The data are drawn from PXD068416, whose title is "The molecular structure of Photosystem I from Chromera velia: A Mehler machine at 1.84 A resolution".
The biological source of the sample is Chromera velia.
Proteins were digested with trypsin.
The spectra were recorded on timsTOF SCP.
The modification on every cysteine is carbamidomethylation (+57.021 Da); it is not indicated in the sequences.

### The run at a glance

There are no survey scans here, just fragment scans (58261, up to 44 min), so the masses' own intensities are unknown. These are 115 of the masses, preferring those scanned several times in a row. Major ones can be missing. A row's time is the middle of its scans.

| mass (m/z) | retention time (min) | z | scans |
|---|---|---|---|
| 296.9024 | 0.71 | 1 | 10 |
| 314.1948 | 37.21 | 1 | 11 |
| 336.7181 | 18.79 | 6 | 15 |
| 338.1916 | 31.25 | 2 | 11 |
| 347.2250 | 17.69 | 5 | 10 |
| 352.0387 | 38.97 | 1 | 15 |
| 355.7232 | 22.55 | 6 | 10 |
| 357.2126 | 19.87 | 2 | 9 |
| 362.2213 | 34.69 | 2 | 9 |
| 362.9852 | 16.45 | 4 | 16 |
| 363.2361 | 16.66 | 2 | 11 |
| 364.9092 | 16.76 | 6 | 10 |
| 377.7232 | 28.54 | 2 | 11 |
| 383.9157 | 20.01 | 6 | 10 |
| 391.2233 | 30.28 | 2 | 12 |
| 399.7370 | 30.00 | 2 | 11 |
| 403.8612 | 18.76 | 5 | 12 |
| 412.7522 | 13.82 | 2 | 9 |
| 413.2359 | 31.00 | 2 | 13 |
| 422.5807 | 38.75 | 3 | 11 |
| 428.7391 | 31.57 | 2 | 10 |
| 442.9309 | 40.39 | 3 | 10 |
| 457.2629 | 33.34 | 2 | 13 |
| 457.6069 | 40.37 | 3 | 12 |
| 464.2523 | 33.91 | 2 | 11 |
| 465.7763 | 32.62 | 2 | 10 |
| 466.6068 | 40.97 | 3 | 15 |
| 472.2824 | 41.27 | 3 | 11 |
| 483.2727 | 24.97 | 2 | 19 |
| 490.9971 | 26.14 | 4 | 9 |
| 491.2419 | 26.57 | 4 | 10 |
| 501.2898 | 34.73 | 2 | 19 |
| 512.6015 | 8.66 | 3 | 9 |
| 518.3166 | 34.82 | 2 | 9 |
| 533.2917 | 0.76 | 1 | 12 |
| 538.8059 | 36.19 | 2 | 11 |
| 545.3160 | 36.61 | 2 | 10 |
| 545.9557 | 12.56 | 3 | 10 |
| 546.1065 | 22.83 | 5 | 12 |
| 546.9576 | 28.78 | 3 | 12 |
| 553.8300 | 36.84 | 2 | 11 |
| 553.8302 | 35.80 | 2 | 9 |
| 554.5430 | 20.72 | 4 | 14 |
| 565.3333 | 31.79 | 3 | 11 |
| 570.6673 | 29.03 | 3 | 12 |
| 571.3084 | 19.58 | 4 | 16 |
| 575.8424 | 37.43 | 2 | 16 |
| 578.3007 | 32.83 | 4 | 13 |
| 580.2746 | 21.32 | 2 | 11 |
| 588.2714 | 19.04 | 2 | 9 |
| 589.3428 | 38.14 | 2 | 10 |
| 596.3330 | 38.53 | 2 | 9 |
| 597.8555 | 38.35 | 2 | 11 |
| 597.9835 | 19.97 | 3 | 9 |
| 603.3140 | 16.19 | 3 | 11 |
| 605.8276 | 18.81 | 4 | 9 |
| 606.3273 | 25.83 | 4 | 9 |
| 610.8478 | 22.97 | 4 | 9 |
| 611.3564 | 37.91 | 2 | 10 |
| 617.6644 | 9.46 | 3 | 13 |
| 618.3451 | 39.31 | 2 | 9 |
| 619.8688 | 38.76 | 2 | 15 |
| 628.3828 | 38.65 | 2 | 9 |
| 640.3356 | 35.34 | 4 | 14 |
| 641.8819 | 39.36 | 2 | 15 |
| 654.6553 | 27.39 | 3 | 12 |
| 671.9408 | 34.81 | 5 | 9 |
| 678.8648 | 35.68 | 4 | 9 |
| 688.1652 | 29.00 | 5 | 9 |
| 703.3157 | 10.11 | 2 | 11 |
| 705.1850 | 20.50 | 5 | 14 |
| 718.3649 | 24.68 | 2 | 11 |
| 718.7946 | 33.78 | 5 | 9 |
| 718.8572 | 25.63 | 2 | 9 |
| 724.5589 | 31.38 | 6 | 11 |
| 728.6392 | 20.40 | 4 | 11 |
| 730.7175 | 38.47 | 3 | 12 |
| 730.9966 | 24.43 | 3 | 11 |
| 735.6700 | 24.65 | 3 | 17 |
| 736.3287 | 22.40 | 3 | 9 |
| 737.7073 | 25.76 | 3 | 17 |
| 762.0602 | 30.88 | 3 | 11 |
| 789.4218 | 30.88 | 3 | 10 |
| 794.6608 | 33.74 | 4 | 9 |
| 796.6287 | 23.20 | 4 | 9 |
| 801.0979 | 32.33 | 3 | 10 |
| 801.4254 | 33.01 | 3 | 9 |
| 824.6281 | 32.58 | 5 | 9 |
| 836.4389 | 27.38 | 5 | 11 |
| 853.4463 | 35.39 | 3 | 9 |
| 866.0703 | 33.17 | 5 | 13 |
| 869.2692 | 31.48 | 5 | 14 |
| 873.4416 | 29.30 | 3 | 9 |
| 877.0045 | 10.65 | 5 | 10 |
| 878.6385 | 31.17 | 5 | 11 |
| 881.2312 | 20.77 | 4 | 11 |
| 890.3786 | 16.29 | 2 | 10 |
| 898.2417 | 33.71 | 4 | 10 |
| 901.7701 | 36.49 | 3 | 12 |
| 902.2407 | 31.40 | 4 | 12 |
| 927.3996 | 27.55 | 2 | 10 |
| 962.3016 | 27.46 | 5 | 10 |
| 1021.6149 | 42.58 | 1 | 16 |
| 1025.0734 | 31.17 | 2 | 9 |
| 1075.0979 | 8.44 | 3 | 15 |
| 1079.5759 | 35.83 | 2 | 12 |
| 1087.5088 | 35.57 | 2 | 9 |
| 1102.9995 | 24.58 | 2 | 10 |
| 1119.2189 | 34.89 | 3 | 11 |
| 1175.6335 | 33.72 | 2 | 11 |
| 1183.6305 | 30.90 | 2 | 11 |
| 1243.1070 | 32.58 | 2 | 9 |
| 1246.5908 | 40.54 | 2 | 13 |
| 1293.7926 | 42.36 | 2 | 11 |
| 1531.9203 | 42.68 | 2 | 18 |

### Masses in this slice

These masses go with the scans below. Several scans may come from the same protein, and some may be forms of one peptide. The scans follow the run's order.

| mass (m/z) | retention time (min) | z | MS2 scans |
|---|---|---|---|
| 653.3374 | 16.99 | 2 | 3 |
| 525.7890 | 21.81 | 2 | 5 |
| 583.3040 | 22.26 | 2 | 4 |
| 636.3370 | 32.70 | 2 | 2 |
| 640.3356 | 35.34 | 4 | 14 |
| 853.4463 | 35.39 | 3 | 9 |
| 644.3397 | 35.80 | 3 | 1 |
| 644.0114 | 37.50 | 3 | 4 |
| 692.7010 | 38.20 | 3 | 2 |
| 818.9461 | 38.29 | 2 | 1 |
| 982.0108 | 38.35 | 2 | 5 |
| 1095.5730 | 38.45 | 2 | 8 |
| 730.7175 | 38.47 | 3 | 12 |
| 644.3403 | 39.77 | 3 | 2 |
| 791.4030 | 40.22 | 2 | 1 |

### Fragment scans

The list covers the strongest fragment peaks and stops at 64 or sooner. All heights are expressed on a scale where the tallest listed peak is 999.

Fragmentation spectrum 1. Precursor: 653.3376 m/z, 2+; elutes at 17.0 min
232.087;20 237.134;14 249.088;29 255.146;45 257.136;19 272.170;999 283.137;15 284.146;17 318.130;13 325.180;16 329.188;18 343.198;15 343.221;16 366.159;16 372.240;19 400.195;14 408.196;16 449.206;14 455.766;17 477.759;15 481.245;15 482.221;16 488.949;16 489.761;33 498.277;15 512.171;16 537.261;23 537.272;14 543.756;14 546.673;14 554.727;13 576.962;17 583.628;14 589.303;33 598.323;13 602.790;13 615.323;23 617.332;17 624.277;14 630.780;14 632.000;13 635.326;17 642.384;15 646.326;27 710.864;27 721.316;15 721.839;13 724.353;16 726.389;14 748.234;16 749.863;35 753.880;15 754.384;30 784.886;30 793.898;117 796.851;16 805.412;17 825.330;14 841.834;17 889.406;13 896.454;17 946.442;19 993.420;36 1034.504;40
Explained peaks: none made
Interpretation: no reliable match

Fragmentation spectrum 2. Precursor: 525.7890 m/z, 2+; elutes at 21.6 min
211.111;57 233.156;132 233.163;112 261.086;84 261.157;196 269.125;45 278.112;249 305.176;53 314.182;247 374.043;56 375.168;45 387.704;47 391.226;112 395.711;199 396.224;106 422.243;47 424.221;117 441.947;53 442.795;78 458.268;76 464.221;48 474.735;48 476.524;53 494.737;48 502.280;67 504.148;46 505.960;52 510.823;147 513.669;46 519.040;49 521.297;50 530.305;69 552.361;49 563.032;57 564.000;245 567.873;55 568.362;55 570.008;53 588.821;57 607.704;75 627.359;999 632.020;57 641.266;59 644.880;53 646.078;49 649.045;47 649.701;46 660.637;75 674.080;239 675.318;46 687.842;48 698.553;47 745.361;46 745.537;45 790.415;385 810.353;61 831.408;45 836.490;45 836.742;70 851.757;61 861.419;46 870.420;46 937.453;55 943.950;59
Explained peaks: none made
Interpretation: unknown

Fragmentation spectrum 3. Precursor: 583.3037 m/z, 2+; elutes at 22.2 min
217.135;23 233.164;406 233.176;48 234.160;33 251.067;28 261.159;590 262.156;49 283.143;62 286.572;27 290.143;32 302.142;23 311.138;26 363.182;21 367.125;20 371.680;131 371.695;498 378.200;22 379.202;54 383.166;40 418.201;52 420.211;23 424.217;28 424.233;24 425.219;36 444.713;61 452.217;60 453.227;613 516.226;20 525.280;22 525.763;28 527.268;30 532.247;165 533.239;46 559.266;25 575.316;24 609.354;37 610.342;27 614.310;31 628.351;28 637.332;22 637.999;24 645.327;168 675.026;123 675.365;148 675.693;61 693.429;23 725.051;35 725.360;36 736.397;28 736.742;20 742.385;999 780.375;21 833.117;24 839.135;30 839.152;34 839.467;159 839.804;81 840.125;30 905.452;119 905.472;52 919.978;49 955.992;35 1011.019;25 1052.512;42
Explained peaks:
y2+: 290.143
y3+: 418.201
y4+: 532.247
y5+: 645.327
y6+: 742.385
y6++: 371.695
y7+: 905.452
y7++: 453.227
y8+: 1052.512
b2+: 261.159
b3+: 424.217
y6-NH3+: 725.360
y6-NH3++: 363.182
y7-NH3++: 444.713
a2+: 233.164
int. FY-CO: 283.143
int. FY: 311.138
Interpretation: LFYPLNQRD
Posterior probability: 0.99
Lower-ranked matches: none
Protein: photosystem I (psaB, D9IXI4, Chromera velia)

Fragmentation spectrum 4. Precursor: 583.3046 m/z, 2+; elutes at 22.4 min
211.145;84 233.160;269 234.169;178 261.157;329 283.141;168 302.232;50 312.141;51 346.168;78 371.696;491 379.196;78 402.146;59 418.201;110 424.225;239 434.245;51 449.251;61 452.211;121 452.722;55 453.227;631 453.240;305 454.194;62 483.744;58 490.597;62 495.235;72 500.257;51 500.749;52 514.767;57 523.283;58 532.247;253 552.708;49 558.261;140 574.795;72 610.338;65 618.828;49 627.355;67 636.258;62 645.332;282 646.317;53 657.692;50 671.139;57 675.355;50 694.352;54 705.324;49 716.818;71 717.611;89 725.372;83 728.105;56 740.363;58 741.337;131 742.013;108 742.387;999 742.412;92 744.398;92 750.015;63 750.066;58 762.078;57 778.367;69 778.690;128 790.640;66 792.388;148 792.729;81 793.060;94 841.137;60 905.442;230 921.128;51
The same precursor as scan 3 and at about the same time. The peaks in common include scan 3's b3+, y3+, y4+, y5+, y6+, y6++, y7+ and y7++.
Explained peaks:
y3+: 418.201
y4+: 532.247
y5+: 645.332
y6+: 742.387
y6++: 371.696
y7+: 905.442
y7++: 453.227
b2+: 261.157
b3+: 424.225
y6-NH3+: 725.372
precursor-NH3++: 574.795
int. PL: 211.145
Interpretation: LFYPLNQRD
Posterior probability: 0.99
Lower-ranked matches: none
Protein: photosystem I (psaB, D9IXI4, Chromera velia)

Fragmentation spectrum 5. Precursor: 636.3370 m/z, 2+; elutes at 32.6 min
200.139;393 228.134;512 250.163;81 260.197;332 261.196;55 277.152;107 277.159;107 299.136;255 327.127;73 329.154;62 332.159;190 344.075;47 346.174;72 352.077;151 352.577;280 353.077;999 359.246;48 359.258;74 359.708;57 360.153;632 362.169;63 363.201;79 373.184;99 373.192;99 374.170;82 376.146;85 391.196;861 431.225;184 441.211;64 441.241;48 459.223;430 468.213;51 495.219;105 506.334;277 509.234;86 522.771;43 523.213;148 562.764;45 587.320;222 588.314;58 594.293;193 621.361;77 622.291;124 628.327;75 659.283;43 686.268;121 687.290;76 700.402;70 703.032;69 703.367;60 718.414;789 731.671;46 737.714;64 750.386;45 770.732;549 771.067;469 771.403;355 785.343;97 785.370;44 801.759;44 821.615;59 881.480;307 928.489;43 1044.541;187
Explained peaks:
y2+: 260.197
y4+: 506.334
y5+: 621.361
y6+: 718.414
y6++: 359.708
y7+: 881.480
y7++: 441.241
y8+: 1044.541
y8++: 522.771
b2+: 228.134
b3+: 391.196
y6-H2O+: 700.402
b3-H2O+: 373.184
b3-NH3+: 374.170
a2+: 200.139
a3+: 363.201
int. PDF: 360.153
int. DFV: 362.169
int. PDFV: 459.223
int. PDFVK: 587.320
Interpretation: NIYYPDFVKL
Posterior probability: 0.99
Lower-ranked matches: none
Protein: photosystem I (psaB, D9IXI4, Chromera velia)

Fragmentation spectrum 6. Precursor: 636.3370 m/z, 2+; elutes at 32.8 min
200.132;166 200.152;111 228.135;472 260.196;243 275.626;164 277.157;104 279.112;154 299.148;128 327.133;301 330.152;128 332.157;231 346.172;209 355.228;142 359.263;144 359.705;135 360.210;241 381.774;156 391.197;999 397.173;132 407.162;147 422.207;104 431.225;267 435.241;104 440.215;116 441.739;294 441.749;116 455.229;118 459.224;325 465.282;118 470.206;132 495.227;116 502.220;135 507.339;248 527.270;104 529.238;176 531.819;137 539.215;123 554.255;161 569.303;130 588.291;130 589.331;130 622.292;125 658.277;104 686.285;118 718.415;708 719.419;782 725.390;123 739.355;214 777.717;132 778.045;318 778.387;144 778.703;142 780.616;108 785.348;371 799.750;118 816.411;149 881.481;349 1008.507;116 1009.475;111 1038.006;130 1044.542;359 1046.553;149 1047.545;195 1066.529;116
The same precursor as scan 5 and at about the same time. The peaks in common include that scan's b2+, b3+, y2+, y6+, y6++, y7+ and y8+.
Explained peaks:
y2+: 260.196
y3+: 359.263
y6+: 718.415
y6++: 359.705
y7+: 881.481
y8+: 1044.542
b2+: 228.135
b3+: 391.197
b4+: 554.255
int. IYY: 440.215
int. PDFV: 459.224
int. YYPD: 539.215
Interpretation: NIYYPDFVKL
Posterior probability: 0.98
Lower-ranked matches: none
Protein: photosystem I (psaB, D9IXI4, Chromera velia)

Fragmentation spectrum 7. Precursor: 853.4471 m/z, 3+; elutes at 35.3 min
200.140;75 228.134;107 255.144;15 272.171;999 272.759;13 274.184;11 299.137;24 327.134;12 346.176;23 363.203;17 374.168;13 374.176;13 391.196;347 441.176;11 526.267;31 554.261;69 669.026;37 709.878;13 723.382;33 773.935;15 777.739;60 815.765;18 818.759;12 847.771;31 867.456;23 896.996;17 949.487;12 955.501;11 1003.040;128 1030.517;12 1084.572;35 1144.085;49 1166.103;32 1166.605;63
Against scan 5, this peptide measures about 1286.66 Da heavier. Shared peaks include that scan's b2+ and b3+. Shifted by that mass, divided by the ion's charge: that scan's y6++ to 1003.040 (y16++ here), y7++ to 1084.572 (y17++ here), y8++ to 1166.103 (y18++ here).
Explained peaks:
y2+: 272.171
y11++: 709.878
y12++: 773.935
y14++: 896.996
y16++: 1003.040
y17++: 1084.572
y17+++: 723.382
y18++: 1166.103
y18+++: 777.739
b2+: 228.134
b3+: 391.196
b4+: 554.261
b18++: 1144.085
y2-NH3+: 255.144
y4-NH3+: 526.267
b3-NH3+: 374.168
a2+: 200.140
a3+: 363.203
precursor-NH3+++: 847.771
int. YY-CO: 299.137
int. YY: 327.134
y18++ isotope: 1166.605
Interpretation: NIYYPDFVKLFYPLNQRDPR
Posterior probability: 0.90
Lower-ranked matches: none
Protein: photosystem I (psaB, D9IXI4, Chromera velia)

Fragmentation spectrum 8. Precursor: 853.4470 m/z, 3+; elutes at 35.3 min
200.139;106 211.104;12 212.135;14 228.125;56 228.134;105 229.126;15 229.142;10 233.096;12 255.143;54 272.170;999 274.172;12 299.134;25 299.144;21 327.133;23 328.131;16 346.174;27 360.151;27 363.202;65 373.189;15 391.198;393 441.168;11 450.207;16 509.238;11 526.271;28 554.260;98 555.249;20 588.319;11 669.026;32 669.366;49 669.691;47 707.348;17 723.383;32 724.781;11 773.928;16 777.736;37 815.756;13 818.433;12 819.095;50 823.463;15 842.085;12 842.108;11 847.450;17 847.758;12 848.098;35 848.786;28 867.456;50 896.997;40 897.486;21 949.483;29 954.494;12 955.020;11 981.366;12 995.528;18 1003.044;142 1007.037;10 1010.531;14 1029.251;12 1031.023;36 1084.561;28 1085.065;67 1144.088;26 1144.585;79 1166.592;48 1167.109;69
The same precursor as scan 7 and at about the same time. Recurring here: that scan's b18++, y2+, y12++, y14++, y16++, y17++, y17+++ and y18+++.
Explained peaks:
y2+: 272.170
y8+: 995.528
y12++: 773.928
y13++: 823.463
y14++: 896.997
y15++: 954.494
y16++: 1003.044
y17++: 1084.561
y17+++: 723.383
y18+++: 777.736
b2+: 228.134
b3+: 391.198
b4+: 554.260
b18++: 1144.088
y2-NH3+: 255.143
y4-NH3+: 526.271
b2-NH3+: 211.104
b3-H2O+: 373.189
a2+: 200.139
a3+: 363.202
precursor-H2O+++: 847.450
precursor-NH3+++: 847.758
int. YY: 327.133
precursor-NH3+++ isotope: 848.098
y17++ isotope: 1085.065
Interpretation: NIYYPDFVKLFYPLNQRDPR
Posterior probability: 0.90
Lower-ranked matches: none
Protein: photosystem I (psaB, D9IXI4, Chromera velia)

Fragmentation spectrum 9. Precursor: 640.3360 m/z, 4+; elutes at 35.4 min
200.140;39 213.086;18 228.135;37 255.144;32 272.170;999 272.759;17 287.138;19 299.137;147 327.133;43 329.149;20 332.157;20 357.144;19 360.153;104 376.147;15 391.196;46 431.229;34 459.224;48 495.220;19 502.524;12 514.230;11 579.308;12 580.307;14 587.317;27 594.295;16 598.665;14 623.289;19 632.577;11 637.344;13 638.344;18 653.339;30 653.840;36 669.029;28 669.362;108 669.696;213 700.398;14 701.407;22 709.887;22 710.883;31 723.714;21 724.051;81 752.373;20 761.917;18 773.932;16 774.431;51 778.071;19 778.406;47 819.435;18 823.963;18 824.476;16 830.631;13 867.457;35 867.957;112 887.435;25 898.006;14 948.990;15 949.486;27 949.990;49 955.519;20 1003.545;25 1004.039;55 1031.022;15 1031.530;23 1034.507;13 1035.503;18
Same neutral mass as scan 8, in a different charge state and at about the same time. Shared peaks include scan 8's b2+, b3+, y2+ and y12++.
Explained peaks:
y2+: 272.170
y10++: 653.339
y11++: 709.887
y12++: 773.932
y16+++: 669.029
b2+: 228.135
b3+: 391.196
y2-NH3+: 255.144
a2+: 200.140
int. PDFV: 459.224
int. PDFVK: 587.317
y10++ isotope: 653.840
Interpretation: NIYYPDFVKLFYPLNQRDPR
Posterior probability: 0.90
Lower-ranked matches: none
Protein: photosystem I (psaB, D9IXI4, Chromera velia)

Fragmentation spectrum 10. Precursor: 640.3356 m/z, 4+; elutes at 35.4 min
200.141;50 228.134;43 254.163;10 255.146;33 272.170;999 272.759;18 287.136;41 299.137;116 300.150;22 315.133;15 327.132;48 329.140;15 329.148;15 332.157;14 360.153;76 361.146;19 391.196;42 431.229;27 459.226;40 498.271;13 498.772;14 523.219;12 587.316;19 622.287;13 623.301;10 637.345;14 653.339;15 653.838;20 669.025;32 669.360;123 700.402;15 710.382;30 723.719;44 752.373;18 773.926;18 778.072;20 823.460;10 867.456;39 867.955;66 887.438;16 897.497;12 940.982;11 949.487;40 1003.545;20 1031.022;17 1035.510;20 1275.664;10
The same precursor as scan 9 and at about the same time. The peaks in common include that scan's b2+, b3+, y2+, y10++, y12++ and y16+++.
Explained peaks:
y2+: 272.170
y8++: 498.271
y10++: 653.339
y12++: 773.926
y13++: 823.460
y16+++: 669.025
b2+: 228.134
b3+: 391.196
y2-H2O+: 254.163
y2-NH3+: 255.146
a2+: 200.141
int. YY-CO: 299.137
int. YY: 327.132
int. PDF: 360.153
int. PDFV: 459.226
int. YPDF: 523.219
int. PDFVK: 587.316
int. PDFVKL: 700.402
y8++ isotope: 498.772
y10++ isotope: 653.838
Interpretation: NIYYPDFVKLFYPLNQRDPR
Posterior probability: 0.90
Lower-ranked matches: none
Protein: photosystem I (psaB, D9IXI4, Chromera velia)

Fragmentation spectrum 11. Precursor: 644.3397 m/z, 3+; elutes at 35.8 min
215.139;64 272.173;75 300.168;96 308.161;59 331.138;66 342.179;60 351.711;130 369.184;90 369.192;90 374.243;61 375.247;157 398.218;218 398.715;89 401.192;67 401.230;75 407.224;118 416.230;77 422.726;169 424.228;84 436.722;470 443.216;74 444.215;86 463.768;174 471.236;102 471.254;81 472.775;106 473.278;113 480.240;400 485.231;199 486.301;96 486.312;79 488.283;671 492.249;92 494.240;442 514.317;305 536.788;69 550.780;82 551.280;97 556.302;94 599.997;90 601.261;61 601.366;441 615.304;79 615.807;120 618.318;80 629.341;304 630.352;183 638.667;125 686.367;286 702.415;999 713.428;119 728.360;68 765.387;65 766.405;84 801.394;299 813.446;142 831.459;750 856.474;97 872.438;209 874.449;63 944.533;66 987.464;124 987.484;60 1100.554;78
Explained peaks:
y3+: 374.243
y4+: 488.283
y5+: 601.366
y6+: 702.415
y6++: 351.711
y7+: 831.459
y7++: 416.230
y8+: 944.533
y8++: 472.775
b3+: 369.184
b5+: 629.341
b7+: 801.394
b7++: 401.192
b8+: 987.464
b8++: 494.240
b9+: 1100.554
b9++: 550.780
b10++: 615.304
y4-NH3+: 471.254
y7-H2O+: 813.446
y7-H2O++: 407.224
y8-H2O++: 463.768
b8-H2O++: 485.231
precursor-NH3+++: 638.667
int. TI: 215.139
int. WL: 300.168
int. INN: 342.179
int. PRF: 401.230
int. PRFL: 514.317
int. PRFLN[Deamidated]G: 686.367
y8++ isotope: 473.278
b9++ isotope: 551.280
b10++ isotope: 615.807
Interpretation: DPRFLN[Deamidated]GWLETINNLK
Posterior probability: 0.95
Lower-ranked matches: none
Protein: photosystem I (psaB, D9IXI4, Chromera velia)

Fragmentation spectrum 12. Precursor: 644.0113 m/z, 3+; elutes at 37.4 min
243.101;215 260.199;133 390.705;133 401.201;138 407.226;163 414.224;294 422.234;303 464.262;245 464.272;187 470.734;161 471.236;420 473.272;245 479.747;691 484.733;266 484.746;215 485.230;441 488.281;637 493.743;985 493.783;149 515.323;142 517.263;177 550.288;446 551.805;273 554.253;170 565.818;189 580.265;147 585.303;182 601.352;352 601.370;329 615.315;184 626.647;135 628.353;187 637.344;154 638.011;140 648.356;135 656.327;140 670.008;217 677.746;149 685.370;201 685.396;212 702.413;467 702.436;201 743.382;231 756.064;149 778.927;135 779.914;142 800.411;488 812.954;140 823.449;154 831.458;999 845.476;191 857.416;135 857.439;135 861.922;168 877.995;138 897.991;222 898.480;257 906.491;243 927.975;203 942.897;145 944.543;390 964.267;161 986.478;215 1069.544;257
Relative to scan 11, the neutral mass is about 0.99 Da lighter. The peaks in common include that scan's y4+, y5+, y6+, y7+ and y8+. Shifted by that mass, divided by the ion's charge: that scan's b7+ to 800.411, b8+ to 986.478, b8++ to 493.743, b9++ to 550.288.
Explained peaks:
y2+: 260.199
y4+: 488.281
y5+: 601.370
y6+: 702.413
y7+: 831.458
y8+: 944.543
y9++: 565.818
b6+: 743.382
b7+: 800.411
b8+: 986.478
b8++: 493.743
b9++: 550.288
y6-NH3+: 685.396
y7-H2O++: 407.226
y8-NH3++: 464.262
b8-H2O++: 484.746
b8-NH3++: 485.230
b11-H2O++: 656.327
precursor-H2O+++: 638.011
int. LNGW: 471.236
int. PRFLN: 628.353
Interpretation: DPRFLNGWLETINNLK
Posterior probability: 0.99
Lower-ranked matches: none
Protein: photosystem I (psaB, D9IXI4, Chromera velia)

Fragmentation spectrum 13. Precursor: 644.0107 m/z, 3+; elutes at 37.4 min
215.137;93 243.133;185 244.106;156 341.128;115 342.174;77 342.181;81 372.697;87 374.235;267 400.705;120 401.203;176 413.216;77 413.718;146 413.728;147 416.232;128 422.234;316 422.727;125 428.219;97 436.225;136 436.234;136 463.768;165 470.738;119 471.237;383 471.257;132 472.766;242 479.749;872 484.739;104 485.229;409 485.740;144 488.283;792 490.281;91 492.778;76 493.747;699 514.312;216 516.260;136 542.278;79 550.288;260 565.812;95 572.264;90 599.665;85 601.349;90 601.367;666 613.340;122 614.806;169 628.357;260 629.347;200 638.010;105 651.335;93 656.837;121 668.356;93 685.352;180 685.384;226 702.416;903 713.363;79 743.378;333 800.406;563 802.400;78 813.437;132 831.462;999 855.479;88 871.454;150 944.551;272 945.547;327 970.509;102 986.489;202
Same precursor as scan 12 and at about the same time. Shared peaks include scan 12's b8++, b9++, y4+, y5+, y6+, y7+, y8+ and y9++.
Explained peaks:
y3+: 374.235
y4+: 488.283
y5+: 601.367
y6+: 702.416
y7+: 831.462
y7++: 416.232
y8+: 944.551
y8++: 472.766
y9++: 565.812
y11++: 651.335
b4+: 516.260
b5+: 629.347
b6+: 743.378
b7+: 800.406
b7++: 400.705
b8+: 986.489
b8++: 493.747
b9++: 550.288
b10++: 614.806
y4-NH3+: 471.257
y6-NH3+: 685.384
y7-H2O+: 813.437
y8-H2O++: 463.768
b8-H2O++: 484.739
b8-NH3++: 485.229
b12-NH3++: 713.363
a5+: 601.349
precursor-H2O+++: 638.010
int. TI: 215.137
int. LE: 243.133
int. GW: 244.106
int. LNGW: 471.237
int. PRFL: 514.312
int. PRFLN: 628.357
Interpretation: DPRFLNGWLETINNLK
Posterior probability: 0.99
Lower-ranked matches: none
Protein: photosystem I (psaB, D9IXI4, Chromera velia)

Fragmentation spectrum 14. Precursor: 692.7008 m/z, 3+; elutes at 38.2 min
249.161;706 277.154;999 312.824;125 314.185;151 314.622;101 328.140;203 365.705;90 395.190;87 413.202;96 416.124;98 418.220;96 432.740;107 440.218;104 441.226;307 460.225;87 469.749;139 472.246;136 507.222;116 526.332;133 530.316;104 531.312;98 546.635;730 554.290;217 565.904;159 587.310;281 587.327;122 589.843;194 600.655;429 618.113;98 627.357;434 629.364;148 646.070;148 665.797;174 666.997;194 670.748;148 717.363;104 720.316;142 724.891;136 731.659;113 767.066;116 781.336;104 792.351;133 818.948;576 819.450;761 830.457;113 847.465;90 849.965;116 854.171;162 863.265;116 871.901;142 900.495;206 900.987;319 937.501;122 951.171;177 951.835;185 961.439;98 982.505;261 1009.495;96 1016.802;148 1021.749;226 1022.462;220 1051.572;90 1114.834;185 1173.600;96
Explained peaks:
y4+: 530.316
y5+: 627.357
y5++: 314.185
y7+: 937.501
y9++: 589.843
y13++: 818.948
y14++: 900.495
y14+++: 600.655
b2+: 277.154
b3+: 440.218
b13++: 830.457
b8-NH3+: 1009.495
a2+: 249.161
int. PDFVK: 587.327
y13++ isotope: 819.450
Interpretation: IYYPDFVKLFYPLNQR
Posterior probability: 0.65
Lower-ranked matches: none of these, 0.35
Protein: photosystem I (psaB, D9IXI4, Chromera velia), if the peptide is right

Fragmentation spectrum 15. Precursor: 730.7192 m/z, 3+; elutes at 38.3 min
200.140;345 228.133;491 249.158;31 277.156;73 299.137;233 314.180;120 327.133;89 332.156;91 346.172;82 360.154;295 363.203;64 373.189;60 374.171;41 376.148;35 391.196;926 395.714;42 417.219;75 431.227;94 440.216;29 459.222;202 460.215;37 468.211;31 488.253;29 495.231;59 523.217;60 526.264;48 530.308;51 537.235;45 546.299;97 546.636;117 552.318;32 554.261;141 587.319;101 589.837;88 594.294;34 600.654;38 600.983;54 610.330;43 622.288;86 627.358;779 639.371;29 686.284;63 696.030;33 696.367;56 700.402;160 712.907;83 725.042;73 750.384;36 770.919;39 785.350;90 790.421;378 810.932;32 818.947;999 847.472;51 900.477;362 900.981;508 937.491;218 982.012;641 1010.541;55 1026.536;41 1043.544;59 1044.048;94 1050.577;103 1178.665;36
Compared with scan 10, this peptide measures about 368.18 Da lighter. Recurring here: scan 10's b2+ and b3+. Moved by the same mass, divided by the ion's charge: scan 10's y8++ to 314.180 (y5++ here), y12++ to 589.837 (y9++ here), y13++ to 639.371 (y10++ here).
Explained peaks:
y3+: 417.219
y4+: 530.308
y5+: 627.358
y5++: 314.180
y6+: 790.421
y6++: 395.714
y7+: 937.491
y8+: 1050.577
y9+: 1178.665
y9++: 589.837
y10++: 639.371
y11++: 712.907
y13++: 818.947
y14++: 900.477
y14+++: 600.654
y15++: 982.012
b2+: 228.133
b3+: 391.196
b4+: 554.261
y5-NH3+: 610.330
b3-H2O+: 373.189
b3-NH3+: 374.171
b4-NH3+: 537.235
a2+: 200.140
a3+: 363.203
a4+: 526.264
precursor-NH3+++: 725.042
int. IY-CO: 249.158
int. IY: 277.156
int. YY-CO: 299.137
int. YY: 327.133
int. PDF: 360.154
int. YPD: 376.148
int. IYY: 440.216
int. PDFV: 459.222
int. YPLN: 488.253
int. YPDF: 523.217
int. KLFY: 552.318
int. PDFVK: 587.319
int. PDFVKL: 700.402
y14+++ isotope: 600.983
y14++ isotope: 900.981
Interpretation: NIYYPDFVKLFYPLNQR
Posterior probability: 0.99
Lower-ranked matches: none
Protein: photosystem I (psaB, D9IXI4, Chromera velia)

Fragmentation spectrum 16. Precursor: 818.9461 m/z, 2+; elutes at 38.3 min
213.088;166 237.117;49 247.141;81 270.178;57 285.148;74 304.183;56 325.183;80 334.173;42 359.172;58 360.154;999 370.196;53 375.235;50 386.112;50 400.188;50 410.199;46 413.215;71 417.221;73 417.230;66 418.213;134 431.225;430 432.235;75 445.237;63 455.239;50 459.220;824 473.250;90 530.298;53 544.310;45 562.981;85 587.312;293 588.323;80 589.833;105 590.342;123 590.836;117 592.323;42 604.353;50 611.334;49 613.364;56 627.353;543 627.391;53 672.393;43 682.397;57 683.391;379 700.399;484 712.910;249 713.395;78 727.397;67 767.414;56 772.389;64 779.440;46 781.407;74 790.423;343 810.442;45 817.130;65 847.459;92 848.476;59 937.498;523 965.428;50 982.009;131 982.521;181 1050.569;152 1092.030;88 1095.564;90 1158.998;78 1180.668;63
Compared with scan 15, the neutral mass is about 553.26 Da lighter. Shared peaks include scan 15's y3+, y4+, y5+, y6+, y7+, y8+, y9++ and y11++.
Explained peaks:
y3+: 417.221
y4+: 530.298
y5+: 627.353
y6+: 790.423
y7+: 937.498
y8+: 1050.569
y9++: 589.833
y11++: 712.910
b2+: 213.088
b3+: 360.154
b4+: 459.220
b5+: 587.312
b6+: 700.399
b7+: 847.459
y3-NH3+: 400.188
b6-H2O+: 682.397
a4+: 431.225
precursor-NH3++: 810.442
int. FV: 247.141
int. PLN: 325.183
int. FVK: 375.235
Interpretation: PDFVKLFYPLNQR
Posterior probability: 0.99
Lower-ranked matches: none
Protein: photosystem I (psaB, D9IXI4, Chromera velia)

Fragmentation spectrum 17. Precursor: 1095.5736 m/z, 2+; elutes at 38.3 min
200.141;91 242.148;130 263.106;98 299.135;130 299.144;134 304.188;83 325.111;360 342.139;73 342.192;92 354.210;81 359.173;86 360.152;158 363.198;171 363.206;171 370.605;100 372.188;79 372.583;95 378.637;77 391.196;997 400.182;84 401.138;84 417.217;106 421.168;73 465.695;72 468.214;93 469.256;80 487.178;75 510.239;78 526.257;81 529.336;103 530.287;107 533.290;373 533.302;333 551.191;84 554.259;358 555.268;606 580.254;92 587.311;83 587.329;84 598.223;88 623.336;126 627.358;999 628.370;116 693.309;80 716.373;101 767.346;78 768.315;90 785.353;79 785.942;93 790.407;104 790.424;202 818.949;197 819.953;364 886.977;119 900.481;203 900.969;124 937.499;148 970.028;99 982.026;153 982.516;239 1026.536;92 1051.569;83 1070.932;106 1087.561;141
Same neutral mass as scan 15, in a different charge state and at about the same time. Recurring here: scan 15's b4+, y3+, y5+, y6+, y7+, y13++, y14++ and y15++.
Explained peaks:
y3+: 417.217
y5+: 627.358
y6+: 790.424
y7+: 937.499
y13++: 818.949
y14++: 900.481
y15++: 982.026
b3+: 391.196
b4+: 554.259
a2+: 200.141
a3+: 363.206
Interpretation: NIYYPDFVKLFYPLNQR
Posterior probability: 0.90
Lower-ranked matches: none
Protein: photosystem I (psaB, D9IXI4, Chromera velia)

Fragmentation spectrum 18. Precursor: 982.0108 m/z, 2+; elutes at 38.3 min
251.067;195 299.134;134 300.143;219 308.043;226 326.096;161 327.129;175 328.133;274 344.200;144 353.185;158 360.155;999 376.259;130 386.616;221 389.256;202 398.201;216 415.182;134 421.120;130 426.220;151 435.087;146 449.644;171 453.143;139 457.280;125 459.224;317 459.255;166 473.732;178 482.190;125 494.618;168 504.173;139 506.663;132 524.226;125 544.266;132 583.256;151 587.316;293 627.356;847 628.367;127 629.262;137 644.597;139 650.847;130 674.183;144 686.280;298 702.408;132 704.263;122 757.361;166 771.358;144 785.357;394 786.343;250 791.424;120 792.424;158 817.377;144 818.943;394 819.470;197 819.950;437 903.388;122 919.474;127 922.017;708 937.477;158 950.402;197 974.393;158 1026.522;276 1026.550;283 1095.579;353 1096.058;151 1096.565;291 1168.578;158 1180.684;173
Explained peaks:
y5+: 627.356
y7+: 937.477
y13++: 818.943
b2+: 327.129
b5+: 686.280
b6+: 785.357
b8+: 1026.522
a2+: 299.134
Interpretation: YYPDFVKLFYPLNQR
Posterior probability: 0.25
Lower-ranked matches: none of these, 0.75
Protein: photosystem I (psaB, D9IXI4, Chromera velia), if the peptide is right

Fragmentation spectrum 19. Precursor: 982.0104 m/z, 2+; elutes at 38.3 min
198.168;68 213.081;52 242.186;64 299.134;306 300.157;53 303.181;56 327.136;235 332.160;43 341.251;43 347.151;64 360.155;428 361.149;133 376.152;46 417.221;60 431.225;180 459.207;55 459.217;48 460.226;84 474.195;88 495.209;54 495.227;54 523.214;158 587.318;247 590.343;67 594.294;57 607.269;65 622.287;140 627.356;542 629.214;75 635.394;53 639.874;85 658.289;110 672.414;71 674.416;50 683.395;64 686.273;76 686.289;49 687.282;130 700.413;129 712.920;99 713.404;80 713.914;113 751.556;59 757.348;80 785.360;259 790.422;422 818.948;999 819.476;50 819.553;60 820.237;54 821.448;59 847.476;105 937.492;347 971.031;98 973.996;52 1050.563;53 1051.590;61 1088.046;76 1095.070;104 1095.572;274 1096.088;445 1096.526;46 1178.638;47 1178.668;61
Relative to scan 17, this peptide measures about 227.13 Da lighter. Recurring here: scan 17's y3+, y5+, y6+, y7+ and y13++. Shifted by that mass: scan 17's b4+ to 327.136 (b2+ here).
Explained peaks:
y2+: 303.181
y3+: 417.221
y5+: 627.356
y6+: 790.422
y7+: 937.492
y8+: 1050.563
y9+: 1178.668
y11++: 712.920
y13++: 818.948
b2+: 327.136
b5+: 686.289
b6+: 785.360
a2+: 299.134
a5+: 658.289
int. KL: 242.186
int. PDF: 360.155
int. YPD: 376.152
int. PDFVK: 587.318
Interpretation: YYPDFVKLFYPLNQR
Posterior probability: 0.99
Lower-ranked matches: none
Protein: photosystem I (psaB, D9IXI4, Chromera velia)

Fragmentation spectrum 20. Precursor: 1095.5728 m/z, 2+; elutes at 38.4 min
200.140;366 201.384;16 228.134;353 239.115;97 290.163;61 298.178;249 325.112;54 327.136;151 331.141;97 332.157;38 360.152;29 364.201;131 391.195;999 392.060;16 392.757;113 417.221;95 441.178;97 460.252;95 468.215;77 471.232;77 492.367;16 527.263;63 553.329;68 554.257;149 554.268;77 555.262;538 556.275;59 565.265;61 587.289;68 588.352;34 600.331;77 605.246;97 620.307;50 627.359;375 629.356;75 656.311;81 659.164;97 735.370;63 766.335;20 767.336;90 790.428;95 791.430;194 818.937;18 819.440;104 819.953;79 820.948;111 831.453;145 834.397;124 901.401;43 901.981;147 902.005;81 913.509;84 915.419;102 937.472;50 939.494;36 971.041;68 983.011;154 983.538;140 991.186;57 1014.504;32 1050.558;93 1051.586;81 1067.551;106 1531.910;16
Same precursor as scan 17 and at about the same time. Recurring here: that scan's b3+, b4+, y3+, y5+, y6+ and y13++.
Explained peaks:
y3+: 417.221
y5+: 627.359
y6+: 790.428
y7+: 937.472
y8+: 1050.558
y13++: 818.937
b2+: 228.134
b3+: 391.195
b4+: 554.257
b6+: 766.335
a2+: 200.140
int. PDF: 360.152
Interpretation: NIYYPDFVKLFYPLNQR
Posterior probability: 0.99
Lower-ranked matches: none
Protein: photosystem I (psaB, D9IXI4, Chromera velia)

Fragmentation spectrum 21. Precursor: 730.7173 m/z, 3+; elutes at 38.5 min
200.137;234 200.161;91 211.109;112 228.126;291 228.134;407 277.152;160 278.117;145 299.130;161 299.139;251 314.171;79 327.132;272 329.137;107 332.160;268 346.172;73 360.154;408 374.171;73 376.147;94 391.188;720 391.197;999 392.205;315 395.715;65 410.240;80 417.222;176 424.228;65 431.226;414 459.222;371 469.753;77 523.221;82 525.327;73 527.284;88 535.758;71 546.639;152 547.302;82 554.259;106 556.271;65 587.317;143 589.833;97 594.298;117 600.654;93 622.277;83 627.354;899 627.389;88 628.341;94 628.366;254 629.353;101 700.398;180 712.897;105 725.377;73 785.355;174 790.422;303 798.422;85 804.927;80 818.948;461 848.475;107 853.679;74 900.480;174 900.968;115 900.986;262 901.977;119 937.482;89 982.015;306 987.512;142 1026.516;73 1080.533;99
The same neutral mass as scan 20, at another charge and at about the same time. The peaks in common include scan 20's b2+, b3+, b4+, y3+, y5+, y6+, y7+ and y13++.
Explained peaks:
y3+: 417.222
y5+: 627.354
y6+: 790.422
y6++: 395.715
y7+: 937.482
y9++: 589.833
y11++: 712.897
y13++: 818.948
y14++: 900.480
y14+++: 600.654
y15++: 982.015
b2+: 228.134
b3+: 391.197
b4+: 554.259
b2-NH3+: 211.109
b3-NH3+: 374.171
a2+: 200.137
int. PDF: 360.154
int. YPD: 376.147
int. PDFV: 459.222
int. YPDF: 523.221
int. PDFVK: 587.317
int. PDFVKL: 700.398
y14++ isotope: 900.986
Interpretation: NIYYPDFVKLFYPLNQR
Posterior probability: 0.99
Lower-ranked matches: none
Protein: photosystem I (psaB, D9IXI4, Chromera velia)

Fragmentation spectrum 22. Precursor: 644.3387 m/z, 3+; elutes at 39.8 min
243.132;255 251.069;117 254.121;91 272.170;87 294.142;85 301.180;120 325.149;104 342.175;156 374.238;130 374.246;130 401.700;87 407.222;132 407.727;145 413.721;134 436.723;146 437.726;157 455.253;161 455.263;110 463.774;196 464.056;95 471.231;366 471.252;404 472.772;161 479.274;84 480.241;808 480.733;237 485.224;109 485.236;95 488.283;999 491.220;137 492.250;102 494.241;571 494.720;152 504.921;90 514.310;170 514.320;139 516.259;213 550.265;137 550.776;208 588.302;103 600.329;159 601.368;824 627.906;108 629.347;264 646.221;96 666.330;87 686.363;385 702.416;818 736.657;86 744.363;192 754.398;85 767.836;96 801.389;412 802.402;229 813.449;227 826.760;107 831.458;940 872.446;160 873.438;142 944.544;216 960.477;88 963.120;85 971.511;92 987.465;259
The same precursor as scan 11, but 4 min later. The peaks in common include scan 11's b9++, y3+, y4+, y5+, y6+, y7+, y8+ and y8++.
Explained peaks:
y3+: 374.238
y4+: 488.283
y5+: 601.368
y6+: 702.416
y7+: 831.458
y8+: 944.544
y8++: 472.772
b4+: 516.259
b5+: 629.347
b6+: 744.363
b7+: 801.389
b8+: 987.465
b8++: 494.241
b9++: 550.776
y4-NH3+: 471.252
y7-H2O+: 813.449
y7-H2O++: 407.222
y7-NH3++: 407.727
y8-H2O++: 463.774
b8-H2O++: 485.236
int. INN: 342.175
int. INNL: 455.263
int. PRFLN[Deamidated]G: 686.363
Interpretation: DPRFLN[Deamidated]GWLETINNLK
Posterior probability: 0.99
Lower-ranked matches: none
Protein: photosystem I (psaB, D9IXI4, Chromera velia)

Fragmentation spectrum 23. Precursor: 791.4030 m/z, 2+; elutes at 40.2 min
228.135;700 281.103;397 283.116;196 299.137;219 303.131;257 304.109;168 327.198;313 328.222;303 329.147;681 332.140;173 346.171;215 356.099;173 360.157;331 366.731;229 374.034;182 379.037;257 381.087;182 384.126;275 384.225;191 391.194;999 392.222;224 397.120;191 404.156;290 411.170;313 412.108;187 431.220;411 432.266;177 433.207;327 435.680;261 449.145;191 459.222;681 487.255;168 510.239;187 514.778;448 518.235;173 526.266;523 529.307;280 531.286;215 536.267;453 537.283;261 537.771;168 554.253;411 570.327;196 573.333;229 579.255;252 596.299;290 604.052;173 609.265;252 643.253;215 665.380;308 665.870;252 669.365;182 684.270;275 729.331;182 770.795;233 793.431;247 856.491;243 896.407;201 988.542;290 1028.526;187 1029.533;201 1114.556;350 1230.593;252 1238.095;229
Explained peaks:
y2+: 329.147
y4+: 570.327
y8+: 1028.526
y8++: 514.778
y9++: 596.299
b2+: 228.135
b3+: 391.194
b4+: 554.253
int. PDFV: 459.222
y8+ isotope: 1029.533
Interpretation: NIYYPDFVKLFY
Posterior probability: 0.45
Lower-ranked matches: none of these, 0.55
Protein: photosystem I (psaB, D9IXI4, Chromera velia), if the peptide is right

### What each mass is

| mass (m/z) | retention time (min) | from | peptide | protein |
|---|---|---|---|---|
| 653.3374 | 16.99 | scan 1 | not assigned | - |
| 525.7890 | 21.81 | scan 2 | not assigned | - |
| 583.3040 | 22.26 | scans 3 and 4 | LFYPLNQRD | psaB |
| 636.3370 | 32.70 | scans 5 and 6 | NIYYPDFVKL | psaB |
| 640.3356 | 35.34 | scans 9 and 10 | NIYYPDFVKLFYPLNQRDPR | psaB |
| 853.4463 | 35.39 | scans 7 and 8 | NIYYPDFVKLFYPLNQRDPR | psaB |
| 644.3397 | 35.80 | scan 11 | DPRFLN[Deamidated]GWLETINNLK | psaB |
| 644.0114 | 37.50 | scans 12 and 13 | DPRFLNGWLETINNLK | psaB |
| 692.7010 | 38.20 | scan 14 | IYYPDFVKLFYPLNQR (uncertain) | psaB, if the peptide is right |
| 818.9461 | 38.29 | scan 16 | PDFVKLFYPLNQR | psaB |
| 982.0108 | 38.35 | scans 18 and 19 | YYPDFVKLFYPLNQR | psaB |
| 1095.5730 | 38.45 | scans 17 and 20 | NIYYPDFVKLFYPLNQR | psaB |
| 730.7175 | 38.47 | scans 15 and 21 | NIYYPDFVKLFYPLNQR | psaB |
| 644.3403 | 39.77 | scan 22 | DPRFLN[Deamidated]GWLETINNLK | psaB |
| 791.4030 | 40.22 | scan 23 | NIYYPDFVKLFY (only a guess) | psaB, if the peptide is right |

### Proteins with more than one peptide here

- Scans 3, 4, 5, 6, 7, 8, 9, 10, 11, 12, 13, 15, 16, 17, 19, 20, 21 and 22: 7 peptides of photosystem I (psaB, D9IXI4, Chromera velia). These scans cover residues 881-913 of its 1139 residues. Scans 14, 18 and 23 may belong here too.